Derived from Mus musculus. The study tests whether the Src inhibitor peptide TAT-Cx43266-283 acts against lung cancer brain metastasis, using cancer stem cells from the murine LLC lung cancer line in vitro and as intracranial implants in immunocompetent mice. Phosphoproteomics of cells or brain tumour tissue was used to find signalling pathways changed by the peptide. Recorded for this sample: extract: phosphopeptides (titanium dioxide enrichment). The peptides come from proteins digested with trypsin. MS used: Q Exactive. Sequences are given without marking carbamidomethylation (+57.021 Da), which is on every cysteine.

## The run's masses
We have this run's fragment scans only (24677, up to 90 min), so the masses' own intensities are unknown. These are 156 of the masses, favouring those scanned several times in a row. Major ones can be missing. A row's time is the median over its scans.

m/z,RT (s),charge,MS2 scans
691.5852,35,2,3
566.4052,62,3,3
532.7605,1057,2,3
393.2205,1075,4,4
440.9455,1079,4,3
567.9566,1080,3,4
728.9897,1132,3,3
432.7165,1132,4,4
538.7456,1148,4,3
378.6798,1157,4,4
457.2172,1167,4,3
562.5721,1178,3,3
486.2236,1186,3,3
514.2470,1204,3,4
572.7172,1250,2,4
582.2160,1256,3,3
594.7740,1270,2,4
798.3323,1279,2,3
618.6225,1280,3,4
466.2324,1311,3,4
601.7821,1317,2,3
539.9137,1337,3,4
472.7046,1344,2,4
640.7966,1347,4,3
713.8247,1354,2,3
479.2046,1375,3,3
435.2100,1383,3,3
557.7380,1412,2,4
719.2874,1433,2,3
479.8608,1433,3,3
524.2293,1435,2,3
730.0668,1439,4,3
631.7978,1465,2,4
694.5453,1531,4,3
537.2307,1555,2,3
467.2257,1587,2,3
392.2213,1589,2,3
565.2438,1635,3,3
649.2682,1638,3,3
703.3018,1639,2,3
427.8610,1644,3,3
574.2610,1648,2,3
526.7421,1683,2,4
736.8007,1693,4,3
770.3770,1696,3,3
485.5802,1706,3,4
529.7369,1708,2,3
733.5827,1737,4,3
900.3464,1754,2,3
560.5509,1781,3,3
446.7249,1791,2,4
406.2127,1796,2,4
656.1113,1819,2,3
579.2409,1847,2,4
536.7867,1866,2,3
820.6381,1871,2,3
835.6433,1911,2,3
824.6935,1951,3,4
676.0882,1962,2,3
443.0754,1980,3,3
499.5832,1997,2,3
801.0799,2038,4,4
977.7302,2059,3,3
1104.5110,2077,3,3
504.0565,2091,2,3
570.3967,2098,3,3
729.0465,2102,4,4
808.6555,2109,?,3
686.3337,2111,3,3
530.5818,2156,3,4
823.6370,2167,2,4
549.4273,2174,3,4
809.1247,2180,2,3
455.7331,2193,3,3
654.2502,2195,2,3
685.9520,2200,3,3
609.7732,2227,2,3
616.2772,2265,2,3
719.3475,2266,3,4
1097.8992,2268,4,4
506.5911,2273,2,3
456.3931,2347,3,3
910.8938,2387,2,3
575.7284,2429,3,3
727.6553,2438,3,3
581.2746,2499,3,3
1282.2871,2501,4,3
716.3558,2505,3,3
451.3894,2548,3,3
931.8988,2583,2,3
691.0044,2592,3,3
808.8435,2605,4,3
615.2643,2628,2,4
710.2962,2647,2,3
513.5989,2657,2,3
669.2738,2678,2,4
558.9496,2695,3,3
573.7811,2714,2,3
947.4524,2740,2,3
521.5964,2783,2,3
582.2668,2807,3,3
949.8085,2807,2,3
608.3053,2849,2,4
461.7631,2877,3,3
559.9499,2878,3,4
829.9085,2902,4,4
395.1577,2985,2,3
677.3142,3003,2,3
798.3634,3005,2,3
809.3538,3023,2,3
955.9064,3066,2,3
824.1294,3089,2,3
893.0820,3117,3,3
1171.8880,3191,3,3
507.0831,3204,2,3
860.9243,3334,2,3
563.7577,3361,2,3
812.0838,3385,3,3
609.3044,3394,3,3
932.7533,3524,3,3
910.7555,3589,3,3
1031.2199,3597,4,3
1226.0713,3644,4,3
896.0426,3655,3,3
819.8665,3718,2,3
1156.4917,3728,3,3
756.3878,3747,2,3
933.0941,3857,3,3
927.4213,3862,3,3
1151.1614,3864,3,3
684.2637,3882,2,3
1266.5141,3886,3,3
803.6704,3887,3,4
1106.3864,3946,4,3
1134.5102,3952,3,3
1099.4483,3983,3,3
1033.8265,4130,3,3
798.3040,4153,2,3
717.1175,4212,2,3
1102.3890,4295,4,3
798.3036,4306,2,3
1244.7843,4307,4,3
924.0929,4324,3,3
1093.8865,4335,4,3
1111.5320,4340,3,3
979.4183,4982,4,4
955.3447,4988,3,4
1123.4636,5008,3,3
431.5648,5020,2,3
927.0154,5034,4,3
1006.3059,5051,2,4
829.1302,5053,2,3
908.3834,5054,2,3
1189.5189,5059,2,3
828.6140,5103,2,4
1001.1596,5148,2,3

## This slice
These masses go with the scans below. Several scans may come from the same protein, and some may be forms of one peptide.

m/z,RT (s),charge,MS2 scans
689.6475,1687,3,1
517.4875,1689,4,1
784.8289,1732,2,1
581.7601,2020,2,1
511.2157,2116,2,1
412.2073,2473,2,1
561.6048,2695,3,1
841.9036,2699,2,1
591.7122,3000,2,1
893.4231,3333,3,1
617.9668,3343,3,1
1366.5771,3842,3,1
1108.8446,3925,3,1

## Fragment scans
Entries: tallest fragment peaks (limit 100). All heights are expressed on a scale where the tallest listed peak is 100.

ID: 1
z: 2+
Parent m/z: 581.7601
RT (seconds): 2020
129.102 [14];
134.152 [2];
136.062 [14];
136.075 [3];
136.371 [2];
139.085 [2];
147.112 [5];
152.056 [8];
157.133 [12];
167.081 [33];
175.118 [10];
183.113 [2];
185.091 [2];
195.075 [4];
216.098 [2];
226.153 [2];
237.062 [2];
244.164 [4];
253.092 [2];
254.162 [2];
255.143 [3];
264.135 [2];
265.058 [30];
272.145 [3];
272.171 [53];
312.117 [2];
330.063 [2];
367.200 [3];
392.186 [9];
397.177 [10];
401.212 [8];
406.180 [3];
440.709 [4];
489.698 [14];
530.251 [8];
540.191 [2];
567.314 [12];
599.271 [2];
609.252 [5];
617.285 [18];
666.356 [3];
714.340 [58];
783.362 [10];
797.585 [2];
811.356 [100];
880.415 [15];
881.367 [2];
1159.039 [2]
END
Peak identities: 157.133 -> a2, 167.081 -> internal PS-H2O, 175.118 -> y1, 185.091 -> internal PS, 237.062 -> internal PS(+79.97)-CO, 254.162 -> y2-H2O, 255.143 -> y2-NH3, 265.058 -> internal PS(+79.97), 272.171 -> y2, 392.186 -> y7-H3PO4++, 401.212 -> y3, 440.709 -> y8-H3PO4++, 489.698 -> y8++, 530.251 -> y4, 599.271 -> y5-H2O, 617.285 -> y5, 714.340 -> y6, 783.362 -> y7-H3PO4, 880.415 -> y8-H3PO4
Peptide: LAPS(+79.97)PSEEPR - 0.99
Source protein: LIM domain only 7 (Lmo7, A0AAQ4VMW3)

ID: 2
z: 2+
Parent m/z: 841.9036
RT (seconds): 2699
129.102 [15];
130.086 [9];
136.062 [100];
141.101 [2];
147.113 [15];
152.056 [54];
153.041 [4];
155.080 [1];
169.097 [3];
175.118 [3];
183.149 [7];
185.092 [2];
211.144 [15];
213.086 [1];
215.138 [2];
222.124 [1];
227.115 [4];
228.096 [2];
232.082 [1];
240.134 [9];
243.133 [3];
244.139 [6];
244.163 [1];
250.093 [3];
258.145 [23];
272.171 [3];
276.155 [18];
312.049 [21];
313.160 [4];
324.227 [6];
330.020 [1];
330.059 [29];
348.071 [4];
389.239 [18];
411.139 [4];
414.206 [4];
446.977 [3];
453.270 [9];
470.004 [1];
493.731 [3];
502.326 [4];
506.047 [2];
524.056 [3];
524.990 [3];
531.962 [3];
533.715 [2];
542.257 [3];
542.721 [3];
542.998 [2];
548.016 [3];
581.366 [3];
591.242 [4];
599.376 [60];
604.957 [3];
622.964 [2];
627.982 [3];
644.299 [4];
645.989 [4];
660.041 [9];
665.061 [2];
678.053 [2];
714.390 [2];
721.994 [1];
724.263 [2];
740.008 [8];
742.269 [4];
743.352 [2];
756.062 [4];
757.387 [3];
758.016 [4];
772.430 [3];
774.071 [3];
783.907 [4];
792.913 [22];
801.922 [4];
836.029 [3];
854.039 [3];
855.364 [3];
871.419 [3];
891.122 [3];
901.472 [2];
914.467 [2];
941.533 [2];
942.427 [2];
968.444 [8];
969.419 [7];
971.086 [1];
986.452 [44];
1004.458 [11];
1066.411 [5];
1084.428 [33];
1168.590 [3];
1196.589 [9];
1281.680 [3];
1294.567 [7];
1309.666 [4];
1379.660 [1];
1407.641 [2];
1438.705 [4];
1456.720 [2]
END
Peak identities: 129.102 -> y1-H2O, 130.086 -> y1-NH3, 147.113 -> y1, 183.149 -> internal PL-CO, 185.092 -> internal DP-CO, 211.144 -> internal PL, 213.086 -> internal DP, 215.138 -> internal EL-CO, 227.115 -> b2-NH3, 243.133 -> internal EL, 244.139 -> b2, 258.145 -> y2-H2O, 276.155 -> y2, 313.160 -> b3-H3PO4, 324.227 -> internal PLI, 389.239 -> y3, 411.139 -> b3, 414.206 -> b4-H3PO4, 453.270 -> internal PLIE, 493.731 -> b9-H3PO4++, 502.326 -> y4, 533.715 -> b9-H2O++, 542.257 -> b10-H3PO4++, 542.721 -> b9++, 581.366 -> y5-H2O, 591.242 -> b10++, 599.376 -> y5, 644.299 -> b6-H3PO4, 714.390 -> y6, 724.263 -> b6-H2O, 742.269 -> b6, 757.387 -> b7-H3PO4, 792.913 -> parent-H3PO4++, 855.364 -> b7, 871.419 -> b8-H3PO4, 941.533 -> y8, 969.419 -> b8, 986.452 -> b9-H3PO4, 1066.411 -> b9-H2O, 1084.428 -> b9, 1196.589 -> b11-H3PO4, 1294.567 -> b11, 1309.666 -> b12-H3PO4, 1379.660 -> a12, 1407.641 -> b12, 1438.705 -> b13-H3PO4
Peptide: SRS(+79.97)TTELNDPLIEK - 0.95
Source protein: LIM domain only 7 (Lmo7, A0AAQ4VMW3)

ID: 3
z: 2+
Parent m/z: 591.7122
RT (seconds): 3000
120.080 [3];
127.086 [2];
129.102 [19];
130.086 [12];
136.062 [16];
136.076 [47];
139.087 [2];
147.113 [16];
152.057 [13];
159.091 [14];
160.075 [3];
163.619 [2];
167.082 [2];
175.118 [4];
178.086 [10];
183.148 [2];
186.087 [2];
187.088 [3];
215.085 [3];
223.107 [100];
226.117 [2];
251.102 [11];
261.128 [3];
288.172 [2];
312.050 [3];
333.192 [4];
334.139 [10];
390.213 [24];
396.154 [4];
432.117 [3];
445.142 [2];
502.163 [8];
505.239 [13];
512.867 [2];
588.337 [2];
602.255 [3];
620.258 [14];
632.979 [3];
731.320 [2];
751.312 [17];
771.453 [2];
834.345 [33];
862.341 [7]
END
Peak identities: 129.102 -> y1-H2O, 130.086 -> y1-NH3, 136.076 -> immonium Y, 147.113 -> y1, 159.091 -> immonium W, 223.107 -> a2, 251.102 -> b2, 333.192 -> y2, 334.139 -> b3-H3PO4, 390.213 -> y3, 432.117 -> b3, 505.239 -> y4, 602.255 -> y5-H2O, 751.312 -> y6, 834.345 -> y7-H3PO4
Peptide: SYT(+79.97)MDDGWK - 0.98
Source protein: LIM domain only 7 (Lmo7, A0AAQ4VMW3)

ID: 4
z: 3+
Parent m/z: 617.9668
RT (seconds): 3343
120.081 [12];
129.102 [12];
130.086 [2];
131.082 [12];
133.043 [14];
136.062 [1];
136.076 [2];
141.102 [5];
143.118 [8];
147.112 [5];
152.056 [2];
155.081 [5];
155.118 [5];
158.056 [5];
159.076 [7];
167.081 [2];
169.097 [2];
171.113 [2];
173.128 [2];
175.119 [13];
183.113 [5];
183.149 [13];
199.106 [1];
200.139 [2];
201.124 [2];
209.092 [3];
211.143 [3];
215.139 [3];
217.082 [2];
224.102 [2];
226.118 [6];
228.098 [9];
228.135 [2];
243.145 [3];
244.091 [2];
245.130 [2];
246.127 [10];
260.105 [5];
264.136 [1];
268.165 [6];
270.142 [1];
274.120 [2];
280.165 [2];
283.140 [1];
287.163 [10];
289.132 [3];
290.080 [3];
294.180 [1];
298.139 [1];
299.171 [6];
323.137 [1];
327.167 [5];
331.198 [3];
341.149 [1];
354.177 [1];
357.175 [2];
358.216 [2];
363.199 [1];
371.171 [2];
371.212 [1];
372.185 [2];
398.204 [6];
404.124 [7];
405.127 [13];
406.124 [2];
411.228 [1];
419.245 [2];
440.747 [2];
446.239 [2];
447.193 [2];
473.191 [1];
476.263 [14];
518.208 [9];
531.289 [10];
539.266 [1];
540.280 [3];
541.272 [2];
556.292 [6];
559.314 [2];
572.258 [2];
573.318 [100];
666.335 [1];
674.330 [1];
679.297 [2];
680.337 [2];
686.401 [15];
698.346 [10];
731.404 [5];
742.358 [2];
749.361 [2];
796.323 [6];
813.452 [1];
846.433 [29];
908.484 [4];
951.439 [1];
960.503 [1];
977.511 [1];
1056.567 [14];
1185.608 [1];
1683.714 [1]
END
Peak identities: 131.082 -> a2, 133.043 -> immonium C(cam), 143.118 -> internal GI-CO, 155.081 -> internal PG, 159.076 -> b2, 171.113 -> internal GI, 175.119 -> y1, 183.149 -> internal PI-CO, 211.143 -> internal PI, 228.098 -> b3-H3PO4, 243.145 -> internal NK, 245.130 -> internal IM, 246.127 -> internal IC-CO, 268.165 -> internal LPG, 274.120 -> internal IC, 287.163 -> y5++, 289.132 -> y2-NH3, 327.167 -> b4-H3PO4, 354.177 -> internal NKE-H2O, 372.185 -> internal NKE, 398.204 -> b8-H3PO4++, 419.245 -> y3, 447.193 -> b8++, 476.263 -> y4, 556.292 -> y5-NH3, 573.318 -> y5, 686.401 -> y6, 698.346 -> b7-H3PO4, 796.323 -> b7, 846.433 -> y7, 908.484 -> b9-H3PO4, 1056.567 -> y9, 1185.608 -> y10
Peptide: SAS(+79.97)VNKEPICLPGIMR - 0.95
Source protein: LIM domain only 7 (Lmo7, A0AAQ4VMW3)

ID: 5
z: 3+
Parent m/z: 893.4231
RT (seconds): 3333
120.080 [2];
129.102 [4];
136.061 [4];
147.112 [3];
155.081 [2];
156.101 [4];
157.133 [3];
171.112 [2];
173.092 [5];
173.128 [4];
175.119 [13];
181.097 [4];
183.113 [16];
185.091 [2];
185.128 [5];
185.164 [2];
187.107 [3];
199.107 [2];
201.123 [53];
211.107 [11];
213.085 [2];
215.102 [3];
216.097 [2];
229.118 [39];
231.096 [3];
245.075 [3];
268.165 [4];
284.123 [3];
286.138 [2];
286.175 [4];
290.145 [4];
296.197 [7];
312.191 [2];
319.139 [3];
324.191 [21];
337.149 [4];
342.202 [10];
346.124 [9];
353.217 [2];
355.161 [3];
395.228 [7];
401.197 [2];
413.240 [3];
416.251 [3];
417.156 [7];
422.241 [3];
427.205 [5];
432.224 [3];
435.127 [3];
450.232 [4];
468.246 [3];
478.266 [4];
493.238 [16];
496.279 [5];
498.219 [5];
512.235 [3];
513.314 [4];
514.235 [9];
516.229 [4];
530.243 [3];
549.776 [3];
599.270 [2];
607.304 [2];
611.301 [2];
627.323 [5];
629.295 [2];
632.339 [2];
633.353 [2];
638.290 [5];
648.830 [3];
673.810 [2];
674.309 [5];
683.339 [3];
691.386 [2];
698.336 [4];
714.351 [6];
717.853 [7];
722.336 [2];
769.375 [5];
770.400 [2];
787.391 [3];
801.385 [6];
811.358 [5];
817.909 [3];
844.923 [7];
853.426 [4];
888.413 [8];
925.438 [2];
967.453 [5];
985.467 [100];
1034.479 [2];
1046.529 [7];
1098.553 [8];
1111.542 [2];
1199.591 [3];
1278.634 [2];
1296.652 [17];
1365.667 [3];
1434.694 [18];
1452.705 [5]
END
Peak identities: 155.081 -> internal AT-H2O, 157.133 -> internal IA-CO, 171.112 -> internal VA, 173.092 -> internal AT, 175.119 -> y1, 181.097 -> internal PT-H2O, 185.091 -> internal PS, 185.128 -> internal IA, 187.107 -> internal DV-CO, 199.107 -> internal PT, 201.123 -> a2, 211.107 -> b2-H2O, 213.085 -> internal TE-H2O, 215.102 -> internal DV, 229.118 -> b2, 231.096 -> internal TE, 245.075 -> internal ED, 268.165 -> internal IAT-H2O, 286.138 -> internal DVA, 286.175 -> internal IAT, 290.145 -> y2, 312.191 -> internal PTL, 324.191 -> b3-H2O, 342.202 -> b3, 346.124 -> internal TED, 395.228 -> b4-H2O, 401.197 -> y7++, 413.240 -> b4, 427.205 -> y3, 493.238 -> y9++, 496.279 -> b5-H2O, 514.235 -> y4, 549.776 -> y10++, 627.323 -> y5, 648.830 -> y12++, 683.339 -> y13-H3PO4++, 714.351 -> y6, 801.385 -> y7, 888.413 -> y8, 967.453 -> y9-H2O, 985.467 -> y9, 1098.553 -> y10, 1199.591 -> y11, 1278.634 -> y12-H2O, 1296.652 -> y12, 1365.667 -> y13-H3PO4, 1452.705 -> y14-H3PO4
Peptide: EVIATEDVASLSS(+79.97)PTLPSSSLSHDR - 0.98
Source protein: LIM domain only 7 (Lmo7, A0AAQ4VMW3)

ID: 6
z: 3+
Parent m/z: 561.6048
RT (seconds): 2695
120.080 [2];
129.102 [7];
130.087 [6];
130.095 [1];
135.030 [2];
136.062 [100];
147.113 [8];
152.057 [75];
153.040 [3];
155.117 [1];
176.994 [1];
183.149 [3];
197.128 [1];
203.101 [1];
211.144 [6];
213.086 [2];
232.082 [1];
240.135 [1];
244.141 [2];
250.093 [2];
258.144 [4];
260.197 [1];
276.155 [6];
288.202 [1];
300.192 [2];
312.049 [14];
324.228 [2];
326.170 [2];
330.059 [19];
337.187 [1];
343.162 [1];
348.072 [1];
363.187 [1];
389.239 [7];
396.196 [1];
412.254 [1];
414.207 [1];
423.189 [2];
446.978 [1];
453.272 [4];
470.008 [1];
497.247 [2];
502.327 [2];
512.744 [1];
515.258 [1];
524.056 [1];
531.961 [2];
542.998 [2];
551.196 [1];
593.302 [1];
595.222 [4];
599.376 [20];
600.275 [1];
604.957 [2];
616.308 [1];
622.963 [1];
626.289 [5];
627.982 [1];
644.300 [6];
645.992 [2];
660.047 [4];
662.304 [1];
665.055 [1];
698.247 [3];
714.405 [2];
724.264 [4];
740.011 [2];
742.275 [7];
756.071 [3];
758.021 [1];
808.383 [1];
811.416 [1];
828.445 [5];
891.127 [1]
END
The same neutral mass as scan 2, in a different charge state and at about the same time. The peaks in common include that scan's b2, b6, y1, y2, y3, y4, y5 and y6.
Peak identities: 129.102 -> y1-H2O, 130.087 -> y1-NH3, 147.113 -> y1, 244.141 -> b2, 258.144 -> y2-H2O, 276.155 -> y2, 300.192 -> y5++, 324.228 -> internal PLI, 326.170 -> internal DPL, 343.162 -> internal LND, 389.239 -> y3, 414.207 -> b4-H3PO4, 453.272 -> internal PLIE, 502.327 -> y4, 515.258 -> b5-H3PO4, 595.222 -> b5-H2O, 599.376 -> y5, 644.300 -> b6-H3PO4, 714.405 -> y6, 724.264 -> b6-H2O, 742.275 -> b6, 811.416 -> y7-NH3, 828.445 -> y7
Peptide: SRS(+79.97)TTELNDPLIEK - 0.75 / SRST(+79.97)TELNDPLIEK - 0.20
Too few site-determining ions to place the modification firmly.
Source protein: LIM domain only 7 (Lmo7, A0AAQ4VMW3)

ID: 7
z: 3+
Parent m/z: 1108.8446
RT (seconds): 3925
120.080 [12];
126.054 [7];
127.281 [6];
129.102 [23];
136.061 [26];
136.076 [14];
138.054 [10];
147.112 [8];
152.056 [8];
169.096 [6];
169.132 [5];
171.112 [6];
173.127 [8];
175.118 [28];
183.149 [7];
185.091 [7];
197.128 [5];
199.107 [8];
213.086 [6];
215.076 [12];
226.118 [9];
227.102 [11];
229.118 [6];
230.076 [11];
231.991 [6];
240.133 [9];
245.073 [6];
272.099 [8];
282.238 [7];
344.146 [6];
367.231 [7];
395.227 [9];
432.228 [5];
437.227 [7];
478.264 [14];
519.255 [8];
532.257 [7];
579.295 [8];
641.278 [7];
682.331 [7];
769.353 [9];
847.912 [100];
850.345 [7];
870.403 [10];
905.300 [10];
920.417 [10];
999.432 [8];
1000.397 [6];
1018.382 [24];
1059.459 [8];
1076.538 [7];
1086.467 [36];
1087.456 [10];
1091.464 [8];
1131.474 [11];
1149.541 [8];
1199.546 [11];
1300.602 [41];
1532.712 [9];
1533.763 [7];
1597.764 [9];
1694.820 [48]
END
Peak identities: 136.076 -> immonium Y, 171.112 -> internal PT-CO, 175.118 -> y1, 199.107 -> internal PT, 229.118 -> internal DI, 344.146 -> internal DDI, 367.231 -> internal GVLP, 395.227 -> internal PPTV, 519.255 -> y4, 769.353 -> y6, 847.912 -> y15++, 870.403 -> y7, 905.300 -> b7, 920.417 -> b8-H3PO4, 999.432 -> y8, 1018.382 -> b8, 1086.467 -> y9, 1131.474 -> b9, 1199.546 -> y10, 1300.602 -> y11, 1532.712 -> b14-H3PO4, 1597.764 -> y14, 1694.820 -> y15
Peptide: RTYS(+79.97)SDDILDDGVLPPTVTLSETSYQSER - 0.35 / RTYSS(+79.97)DDILDDGVLPPTVTLSETSYQSER - 0.35 / RT(+79.97)YSSDDILDDGVLPPTVTLSETSYQSER - 0.15
Too few site-determining ions to place the modification firmly.
Source protein: LIM domain only 7 (Lmo7, A0AAQ4VMW3)

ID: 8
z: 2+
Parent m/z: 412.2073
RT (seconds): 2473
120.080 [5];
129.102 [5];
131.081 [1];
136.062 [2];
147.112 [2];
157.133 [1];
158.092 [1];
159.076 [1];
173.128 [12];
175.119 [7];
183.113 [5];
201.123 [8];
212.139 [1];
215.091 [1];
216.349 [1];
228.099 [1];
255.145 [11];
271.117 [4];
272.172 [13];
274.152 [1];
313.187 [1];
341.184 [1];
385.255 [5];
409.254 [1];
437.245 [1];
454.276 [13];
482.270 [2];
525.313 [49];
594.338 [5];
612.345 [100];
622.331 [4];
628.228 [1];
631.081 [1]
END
Peak identities: 131.081 -> internal SA-CO, 158.092 -> y1-NH3, 159.076 -> internal SA, 173.128 -> a2, 175.119 -> y1, 183.113 -> b2-H2O, 201.123 -> b2, 255.145 -> y2-NH3, 272.172 -> y2, 341.184 -> b4-H3PO4, 385.255 -> y3, 454.276 -> y4-H3PO4, 525.313 -> y5-H3PO4, 612.345 -> y6-H3PO4
Peptide: ISAS(+79.97)LPR - 0.99
Source protein: LIM domain only 7 (Lmo7, A0AAQ4VMW3)

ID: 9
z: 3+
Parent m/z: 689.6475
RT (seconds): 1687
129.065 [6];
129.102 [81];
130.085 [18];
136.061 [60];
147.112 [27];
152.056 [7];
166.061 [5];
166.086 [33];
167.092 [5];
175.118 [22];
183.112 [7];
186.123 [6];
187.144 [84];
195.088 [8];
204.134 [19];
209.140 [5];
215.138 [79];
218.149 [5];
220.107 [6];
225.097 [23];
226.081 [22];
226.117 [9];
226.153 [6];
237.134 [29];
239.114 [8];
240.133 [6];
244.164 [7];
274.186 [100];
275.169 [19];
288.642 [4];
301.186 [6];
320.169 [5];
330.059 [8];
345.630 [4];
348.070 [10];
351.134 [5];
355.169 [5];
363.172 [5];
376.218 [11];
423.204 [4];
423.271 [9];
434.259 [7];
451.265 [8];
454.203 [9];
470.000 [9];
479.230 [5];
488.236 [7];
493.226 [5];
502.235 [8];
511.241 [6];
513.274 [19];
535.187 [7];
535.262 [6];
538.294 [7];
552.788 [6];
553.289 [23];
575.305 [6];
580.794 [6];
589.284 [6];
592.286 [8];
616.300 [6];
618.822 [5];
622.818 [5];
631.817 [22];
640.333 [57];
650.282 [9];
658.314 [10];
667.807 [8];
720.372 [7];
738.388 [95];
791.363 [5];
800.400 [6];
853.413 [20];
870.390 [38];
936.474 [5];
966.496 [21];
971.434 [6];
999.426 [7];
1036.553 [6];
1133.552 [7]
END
Peak identities: 129.102 -> y1-H2O, 130.085 -> y1-NH3, 147.112 -> y1, 186.123 -> y2-H2O, 187.144 -> a2, 204.134 -> y2, 215.138 -> b2, 275.169 -> y3, 376.218 -> y4, 423.271 -> a4, 451.265 -> b4, 502.235 -> b10-H3PO4++, 513.274 -> y5, 535.262 -> internal PQHTA, 538.294 -> b5, 580.794 -> y11++, 592.286 -> internal PQHTAG, 720.372 -> y7-H2O, 738.388 -> y7, 853.413 -> y8, 966.496 -> y9
Peptide: TLVHSS(+79.97)SDGHIDPQHTAGK - 0.50 / TLVHSSS(+79.97)DGHIDPQHTAGK - 0.35 / TLVHS(+79.97)SSDGHIDPQHTAGK - 0.10
Too few site-determining ions to place the modification firmly.
Source protein: TGF-beta-activated kinase 1 and MAP3K7-binding protein 3 (Tab3, Q571K4)

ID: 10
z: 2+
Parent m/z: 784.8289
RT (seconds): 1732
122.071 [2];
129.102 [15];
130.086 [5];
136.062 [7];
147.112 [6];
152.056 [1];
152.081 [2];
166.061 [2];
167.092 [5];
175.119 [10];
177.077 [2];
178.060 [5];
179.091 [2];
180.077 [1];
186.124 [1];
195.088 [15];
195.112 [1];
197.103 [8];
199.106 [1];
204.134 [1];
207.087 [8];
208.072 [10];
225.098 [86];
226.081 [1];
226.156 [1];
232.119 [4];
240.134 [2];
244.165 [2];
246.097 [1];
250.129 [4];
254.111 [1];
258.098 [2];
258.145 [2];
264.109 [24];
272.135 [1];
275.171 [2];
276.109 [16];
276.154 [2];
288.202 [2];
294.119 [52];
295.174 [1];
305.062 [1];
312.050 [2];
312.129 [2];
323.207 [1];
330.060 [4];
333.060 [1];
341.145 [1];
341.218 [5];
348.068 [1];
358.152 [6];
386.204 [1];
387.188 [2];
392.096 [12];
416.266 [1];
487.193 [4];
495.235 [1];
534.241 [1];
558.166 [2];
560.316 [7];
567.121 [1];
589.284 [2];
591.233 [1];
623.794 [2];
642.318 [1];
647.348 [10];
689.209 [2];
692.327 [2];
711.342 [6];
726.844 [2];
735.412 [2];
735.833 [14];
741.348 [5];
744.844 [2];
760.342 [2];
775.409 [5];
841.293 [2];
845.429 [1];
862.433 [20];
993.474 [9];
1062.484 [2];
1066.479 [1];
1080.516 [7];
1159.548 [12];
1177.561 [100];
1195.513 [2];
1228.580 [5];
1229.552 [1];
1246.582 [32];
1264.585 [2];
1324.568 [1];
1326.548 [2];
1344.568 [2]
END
Peak identities: 175.119 -> y1, 197.103 -> a2, 207.087 -> b2-H2O, 225.098 -> b2, 288.202 -> y2, 294.119 -> b3-H3PO4, 305.062 -> internal HS(+79.97), 386.204 -> internal GSQL, 392.096 -> b3, 416.266 -> y3, 558.166 -> b5-H2O, 560.316 -> y5, 589.284 -> y11++, 623.794 -> y12-H3PO4++, 647.348 -> y6, 689.209 -> b6-H2O, 692.327 -> y13-H3PO4++, 735.833 -> parent-H3PO4++, 775.409 -> y7, 862.433 -> y8, 993.474 -> y9, 1062.484 -> y10-H2O, 1080.516 -> y10, 1159.548 -> y11-H2O, 1177.561 -> y11, 1246.582 -> y12-H3PO4, 1326.548 -> y12-H2O, 1344.568 -> y12
Peptide: SHS(+79.97)PSMSQSGSQLR - 0.99
Source protein: LIM domain only 7 (Lmo7, A0AAQ4VMW3)

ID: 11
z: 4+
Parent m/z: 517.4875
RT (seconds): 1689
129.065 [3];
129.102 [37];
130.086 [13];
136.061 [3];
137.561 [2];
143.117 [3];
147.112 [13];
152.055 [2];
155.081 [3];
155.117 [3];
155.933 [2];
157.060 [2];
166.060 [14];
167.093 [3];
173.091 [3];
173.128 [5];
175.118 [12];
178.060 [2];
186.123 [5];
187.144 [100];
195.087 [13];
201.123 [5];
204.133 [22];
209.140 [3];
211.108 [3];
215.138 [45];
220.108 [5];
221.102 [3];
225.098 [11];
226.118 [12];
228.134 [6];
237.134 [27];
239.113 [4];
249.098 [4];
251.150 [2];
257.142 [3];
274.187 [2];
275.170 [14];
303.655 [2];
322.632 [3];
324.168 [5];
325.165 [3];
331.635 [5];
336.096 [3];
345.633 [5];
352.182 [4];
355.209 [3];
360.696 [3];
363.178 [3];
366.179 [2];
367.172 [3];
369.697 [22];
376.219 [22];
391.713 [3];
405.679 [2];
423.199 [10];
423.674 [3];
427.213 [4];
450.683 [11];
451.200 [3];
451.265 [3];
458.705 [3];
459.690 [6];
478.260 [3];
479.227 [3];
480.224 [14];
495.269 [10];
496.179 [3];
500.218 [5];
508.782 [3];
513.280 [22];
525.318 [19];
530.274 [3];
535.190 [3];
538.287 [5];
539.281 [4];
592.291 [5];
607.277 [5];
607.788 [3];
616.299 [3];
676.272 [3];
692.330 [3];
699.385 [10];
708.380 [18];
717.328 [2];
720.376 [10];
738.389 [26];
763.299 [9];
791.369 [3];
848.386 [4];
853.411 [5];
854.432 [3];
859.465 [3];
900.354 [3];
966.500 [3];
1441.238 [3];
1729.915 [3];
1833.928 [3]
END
Peak identities: 129.065 -> internal AG, 129.102 -> y1-H2O, 130.086 -> y1-NH3, 147.112 -> y1, 155.081 -> internal TA-H2O, 167.093 -> internal GH-CO, 173.091 -> internal TA, 186.123 -> y2-H2O, 187.144 -> a2, 195.087 -> internal GH, 204.133 -> y2, 209.140 -> internal VH-CO, 215.138 -> b2, 221.102 -> internal HT-H2O, 225.098 -> internal HS, 226.118 -> internal PQ, 237.134 -> internal VH, 239.113 -> internal HT, 251.150 -> internal HI, 257.142 -> y5++, 275.170 -> y3, 324.168 -> internal VHS, 360.696 -> y7-H2O++, 363.178 -> internal PQH, 367.172 -> internal QHT, 369.697 -> y7++, 376.219 -> y4, 423.199 -> internal DGHI, 427.213 -> y8++, 451.265 -> b4, 495.269 -> y5-H2O, 513.280 -> y5, 720.376 -> y7-H2O, 738.389 -> y7, 853.411 -> y8, 966.500 -> y9
Peptide: TLVHSSS(+79.97)DGHIDPQHTAGK - 0.45 / TLVHSS(+79.97)SDGHIDPQHTAGK - 0.40 / TLVHS(+79.97)SSDGHIDPQHTAGK - 0.15
Too few site-determining ions to place the modification firmly.
Source protein: TGF-beta-activated kinase 1 and MAP3K7-binding protein 3 (Tab3, Q571K4)

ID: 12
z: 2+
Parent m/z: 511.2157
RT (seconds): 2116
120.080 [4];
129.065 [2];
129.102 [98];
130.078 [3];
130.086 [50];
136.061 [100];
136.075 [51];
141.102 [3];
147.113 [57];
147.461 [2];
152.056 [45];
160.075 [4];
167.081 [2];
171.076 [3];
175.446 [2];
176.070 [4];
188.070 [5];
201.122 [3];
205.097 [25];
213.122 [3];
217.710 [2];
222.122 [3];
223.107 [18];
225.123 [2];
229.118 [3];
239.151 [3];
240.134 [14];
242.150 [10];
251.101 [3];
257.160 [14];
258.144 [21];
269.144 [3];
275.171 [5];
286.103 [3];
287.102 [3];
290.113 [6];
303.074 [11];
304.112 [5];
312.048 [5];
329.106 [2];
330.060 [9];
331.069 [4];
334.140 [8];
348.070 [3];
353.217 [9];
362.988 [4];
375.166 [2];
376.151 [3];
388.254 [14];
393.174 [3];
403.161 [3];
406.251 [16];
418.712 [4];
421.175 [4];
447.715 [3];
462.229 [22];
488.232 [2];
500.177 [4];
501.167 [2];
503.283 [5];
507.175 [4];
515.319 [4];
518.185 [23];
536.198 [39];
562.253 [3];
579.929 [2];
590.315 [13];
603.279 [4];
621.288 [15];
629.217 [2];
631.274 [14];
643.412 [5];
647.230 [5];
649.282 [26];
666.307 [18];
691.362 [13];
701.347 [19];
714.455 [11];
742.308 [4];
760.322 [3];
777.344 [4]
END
Peak identities: 129.102 -> y1-H2O, 130.086 -> y1-NH3, 136.075 -> immonium Y, 147.113 -> y1, 257.160 -> y2-H2O, 258.144 -> y2-NH3, 275.171 -> y2, 286.103 -> internal TSD-H2O, 303.074 -> a2, 304.112 -> internal TSD, 331.069 -> b2, 334.140 -> b3-H3PO4, 388.254 -> y3, 418.712 -> y7-H2O++, 421.175 -> b4-H3PO4, 462.229 -> parent-H3PO4++, 503.283 -> y4, 536.198 -> b5-H3PO4, 590.315 -> y5, 649.282 -> b6-H3PO4, 691.362 -> y6, 777.344 -> b7-H3PO4
Peptide: S(+79.97)YTSDLQK - 0.99
Source protein: LIM domain only 7 (Lmo7, A0AAQ4VMW3)

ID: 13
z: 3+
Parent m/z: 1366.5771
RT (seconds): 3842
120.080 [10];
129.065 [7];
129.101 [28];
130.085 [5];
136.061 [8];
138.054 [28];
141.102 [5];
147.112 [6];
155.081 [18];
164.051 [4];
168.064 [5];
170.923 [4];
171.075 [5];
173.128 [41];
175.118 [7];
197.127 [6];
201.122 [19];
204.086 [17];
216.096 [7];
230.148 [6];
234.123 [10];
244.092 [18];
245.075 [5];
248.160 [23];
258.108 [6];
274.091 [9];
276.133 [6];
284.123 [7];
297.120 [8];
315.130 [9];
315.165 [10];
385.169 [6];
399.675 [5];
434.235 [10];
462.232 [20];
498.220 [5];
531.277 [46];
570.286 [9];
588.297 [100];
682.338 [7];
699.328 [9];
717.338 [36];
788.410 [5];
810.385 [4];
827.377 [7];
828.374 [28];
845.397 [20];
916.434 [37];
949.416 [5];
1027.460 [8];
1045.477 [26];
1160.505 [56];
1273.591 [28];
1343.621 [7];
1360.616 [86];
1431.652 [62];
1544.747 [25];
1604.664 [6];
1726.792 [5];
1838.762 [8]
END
Peak identities: 120.080 -> immonium F, 129.101 -> y1-H2O, 130.085 -> y1-NH3, 147.112 -> y1, 155.081 -> internal GP, 173.128 -> a2, 201.122 -> b2, 216.096 -> internal TN, 230.148 -> y2-H2O, 244.092 -> internal NE, 245.075 -> internal ED, 248.160 -> y2, 258.108 -> internal QE, 276.133 -> internal FQ, 284.123 -> internal EGP, 297.120 -> internal NEA-H2O, 315.130 -> internal NEA, 315.165 -> b3, 385.169 -> internal PGET, 434.235 -> a4, 462.232 -> b4, 531.277 -> y5, 570.286 -> y6-H2O, 588.297 -> y6, 699.328 -> y7-H2O, 717.338 -> y7, 827.377 -> y8-H2O, 828.374 -> y8-NH3, 845.397 -> y8, 916.434 -> y9, 1027.460 -> y10-H2O, 1045.477 -> y10, 1160.505 -> y11, 1273.591 -> y12, 1360.616 -> y13, 1431.652 -> y14, 1544.747 -> y15, 1726.792 -> y17-H2O, 1838.762 -> b16-H3PO4
Peptide: SLNFQEDDDTS(+79.97)RETFASDTNEALASLDEAQEGPGETK - 0.30 / SLNFQEDDDTSRETFAS(+79.97)DTNEALASLDEAQEGPGETK - 0.25 / SLNFQEDDDTSRET(+79.97)FASDTNEALASLDEAQEGPGETK - 0.15 / SLNFQEDDDT(+79.97)SRETFASDTNEALASLDEAQEGPGETK - 0.10
Too few site-determining ions to place the modification firmly.
Source protein: Phosphorylated adapter RNA export protein (Phax, Q9JJT9), if the peptide is right

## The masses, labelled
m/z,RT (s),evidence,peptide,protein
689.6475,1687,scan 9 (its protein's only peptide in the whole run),TLVHSS(+79.97)SDGHIDPQHTAGK (site uncertain),Tab3 (rests on one peptide)
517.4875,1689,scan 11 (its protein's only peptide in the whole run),TLVHSSS(+79.97)DGHIDPQHTAGK (site uncertain),Tab3 (rests on one peptide)
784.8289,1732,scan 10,SHS(+79.97)PSMSQSGSQLR,Lmo7
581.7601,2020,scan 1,LAPS(+79.97)PSEEPR,Lmo7
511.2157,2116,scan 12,S(+79.97)YTSDLQK,Lmo7
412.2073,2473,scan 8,ISAS(+79.97)LPR,Lmo7
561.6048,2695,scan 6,SRS(+79.97)TTELNDPLIEK (site uncertain),Lmo7
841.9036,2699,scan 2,SRS(+79.97)TTELNDPLIEK,Lmo7
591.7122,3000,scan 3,SYT(+79.97)MDDGWK,Lmo7
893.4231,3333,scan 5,EVIATEDVASLSS(+79.97)PTLPSSSLSHDR,Lmo7
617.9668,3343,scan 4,SAS(+79.97)VNKEPICLPGIMR,Lmo7
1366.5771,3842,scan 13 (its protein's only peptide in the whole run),SLNFQEDDDTS(+79.97)RETFASDTNEALASLDEAQEGPGETK (only a guess),"Phax, if the peptide is right (rests on one peptide)"
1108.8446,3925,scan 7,RTYS(+79.97)SDDILDDGVLPPTVTLSETSYQSER (site uncertain),Lmo7

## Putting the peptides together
- Scans 1, 2, 3, 4, 5, 6, 7, 8, 10 and 12: 9 peptides of LIM domain only 7 (Lmo7, A0AAQ4VMW3). These scans cover residues 699-706, 748-776, 819-828, 887-893, 925-933, 970-994, 1458-1471, 1528-1543 and 1621-1634 of its 1713 residues.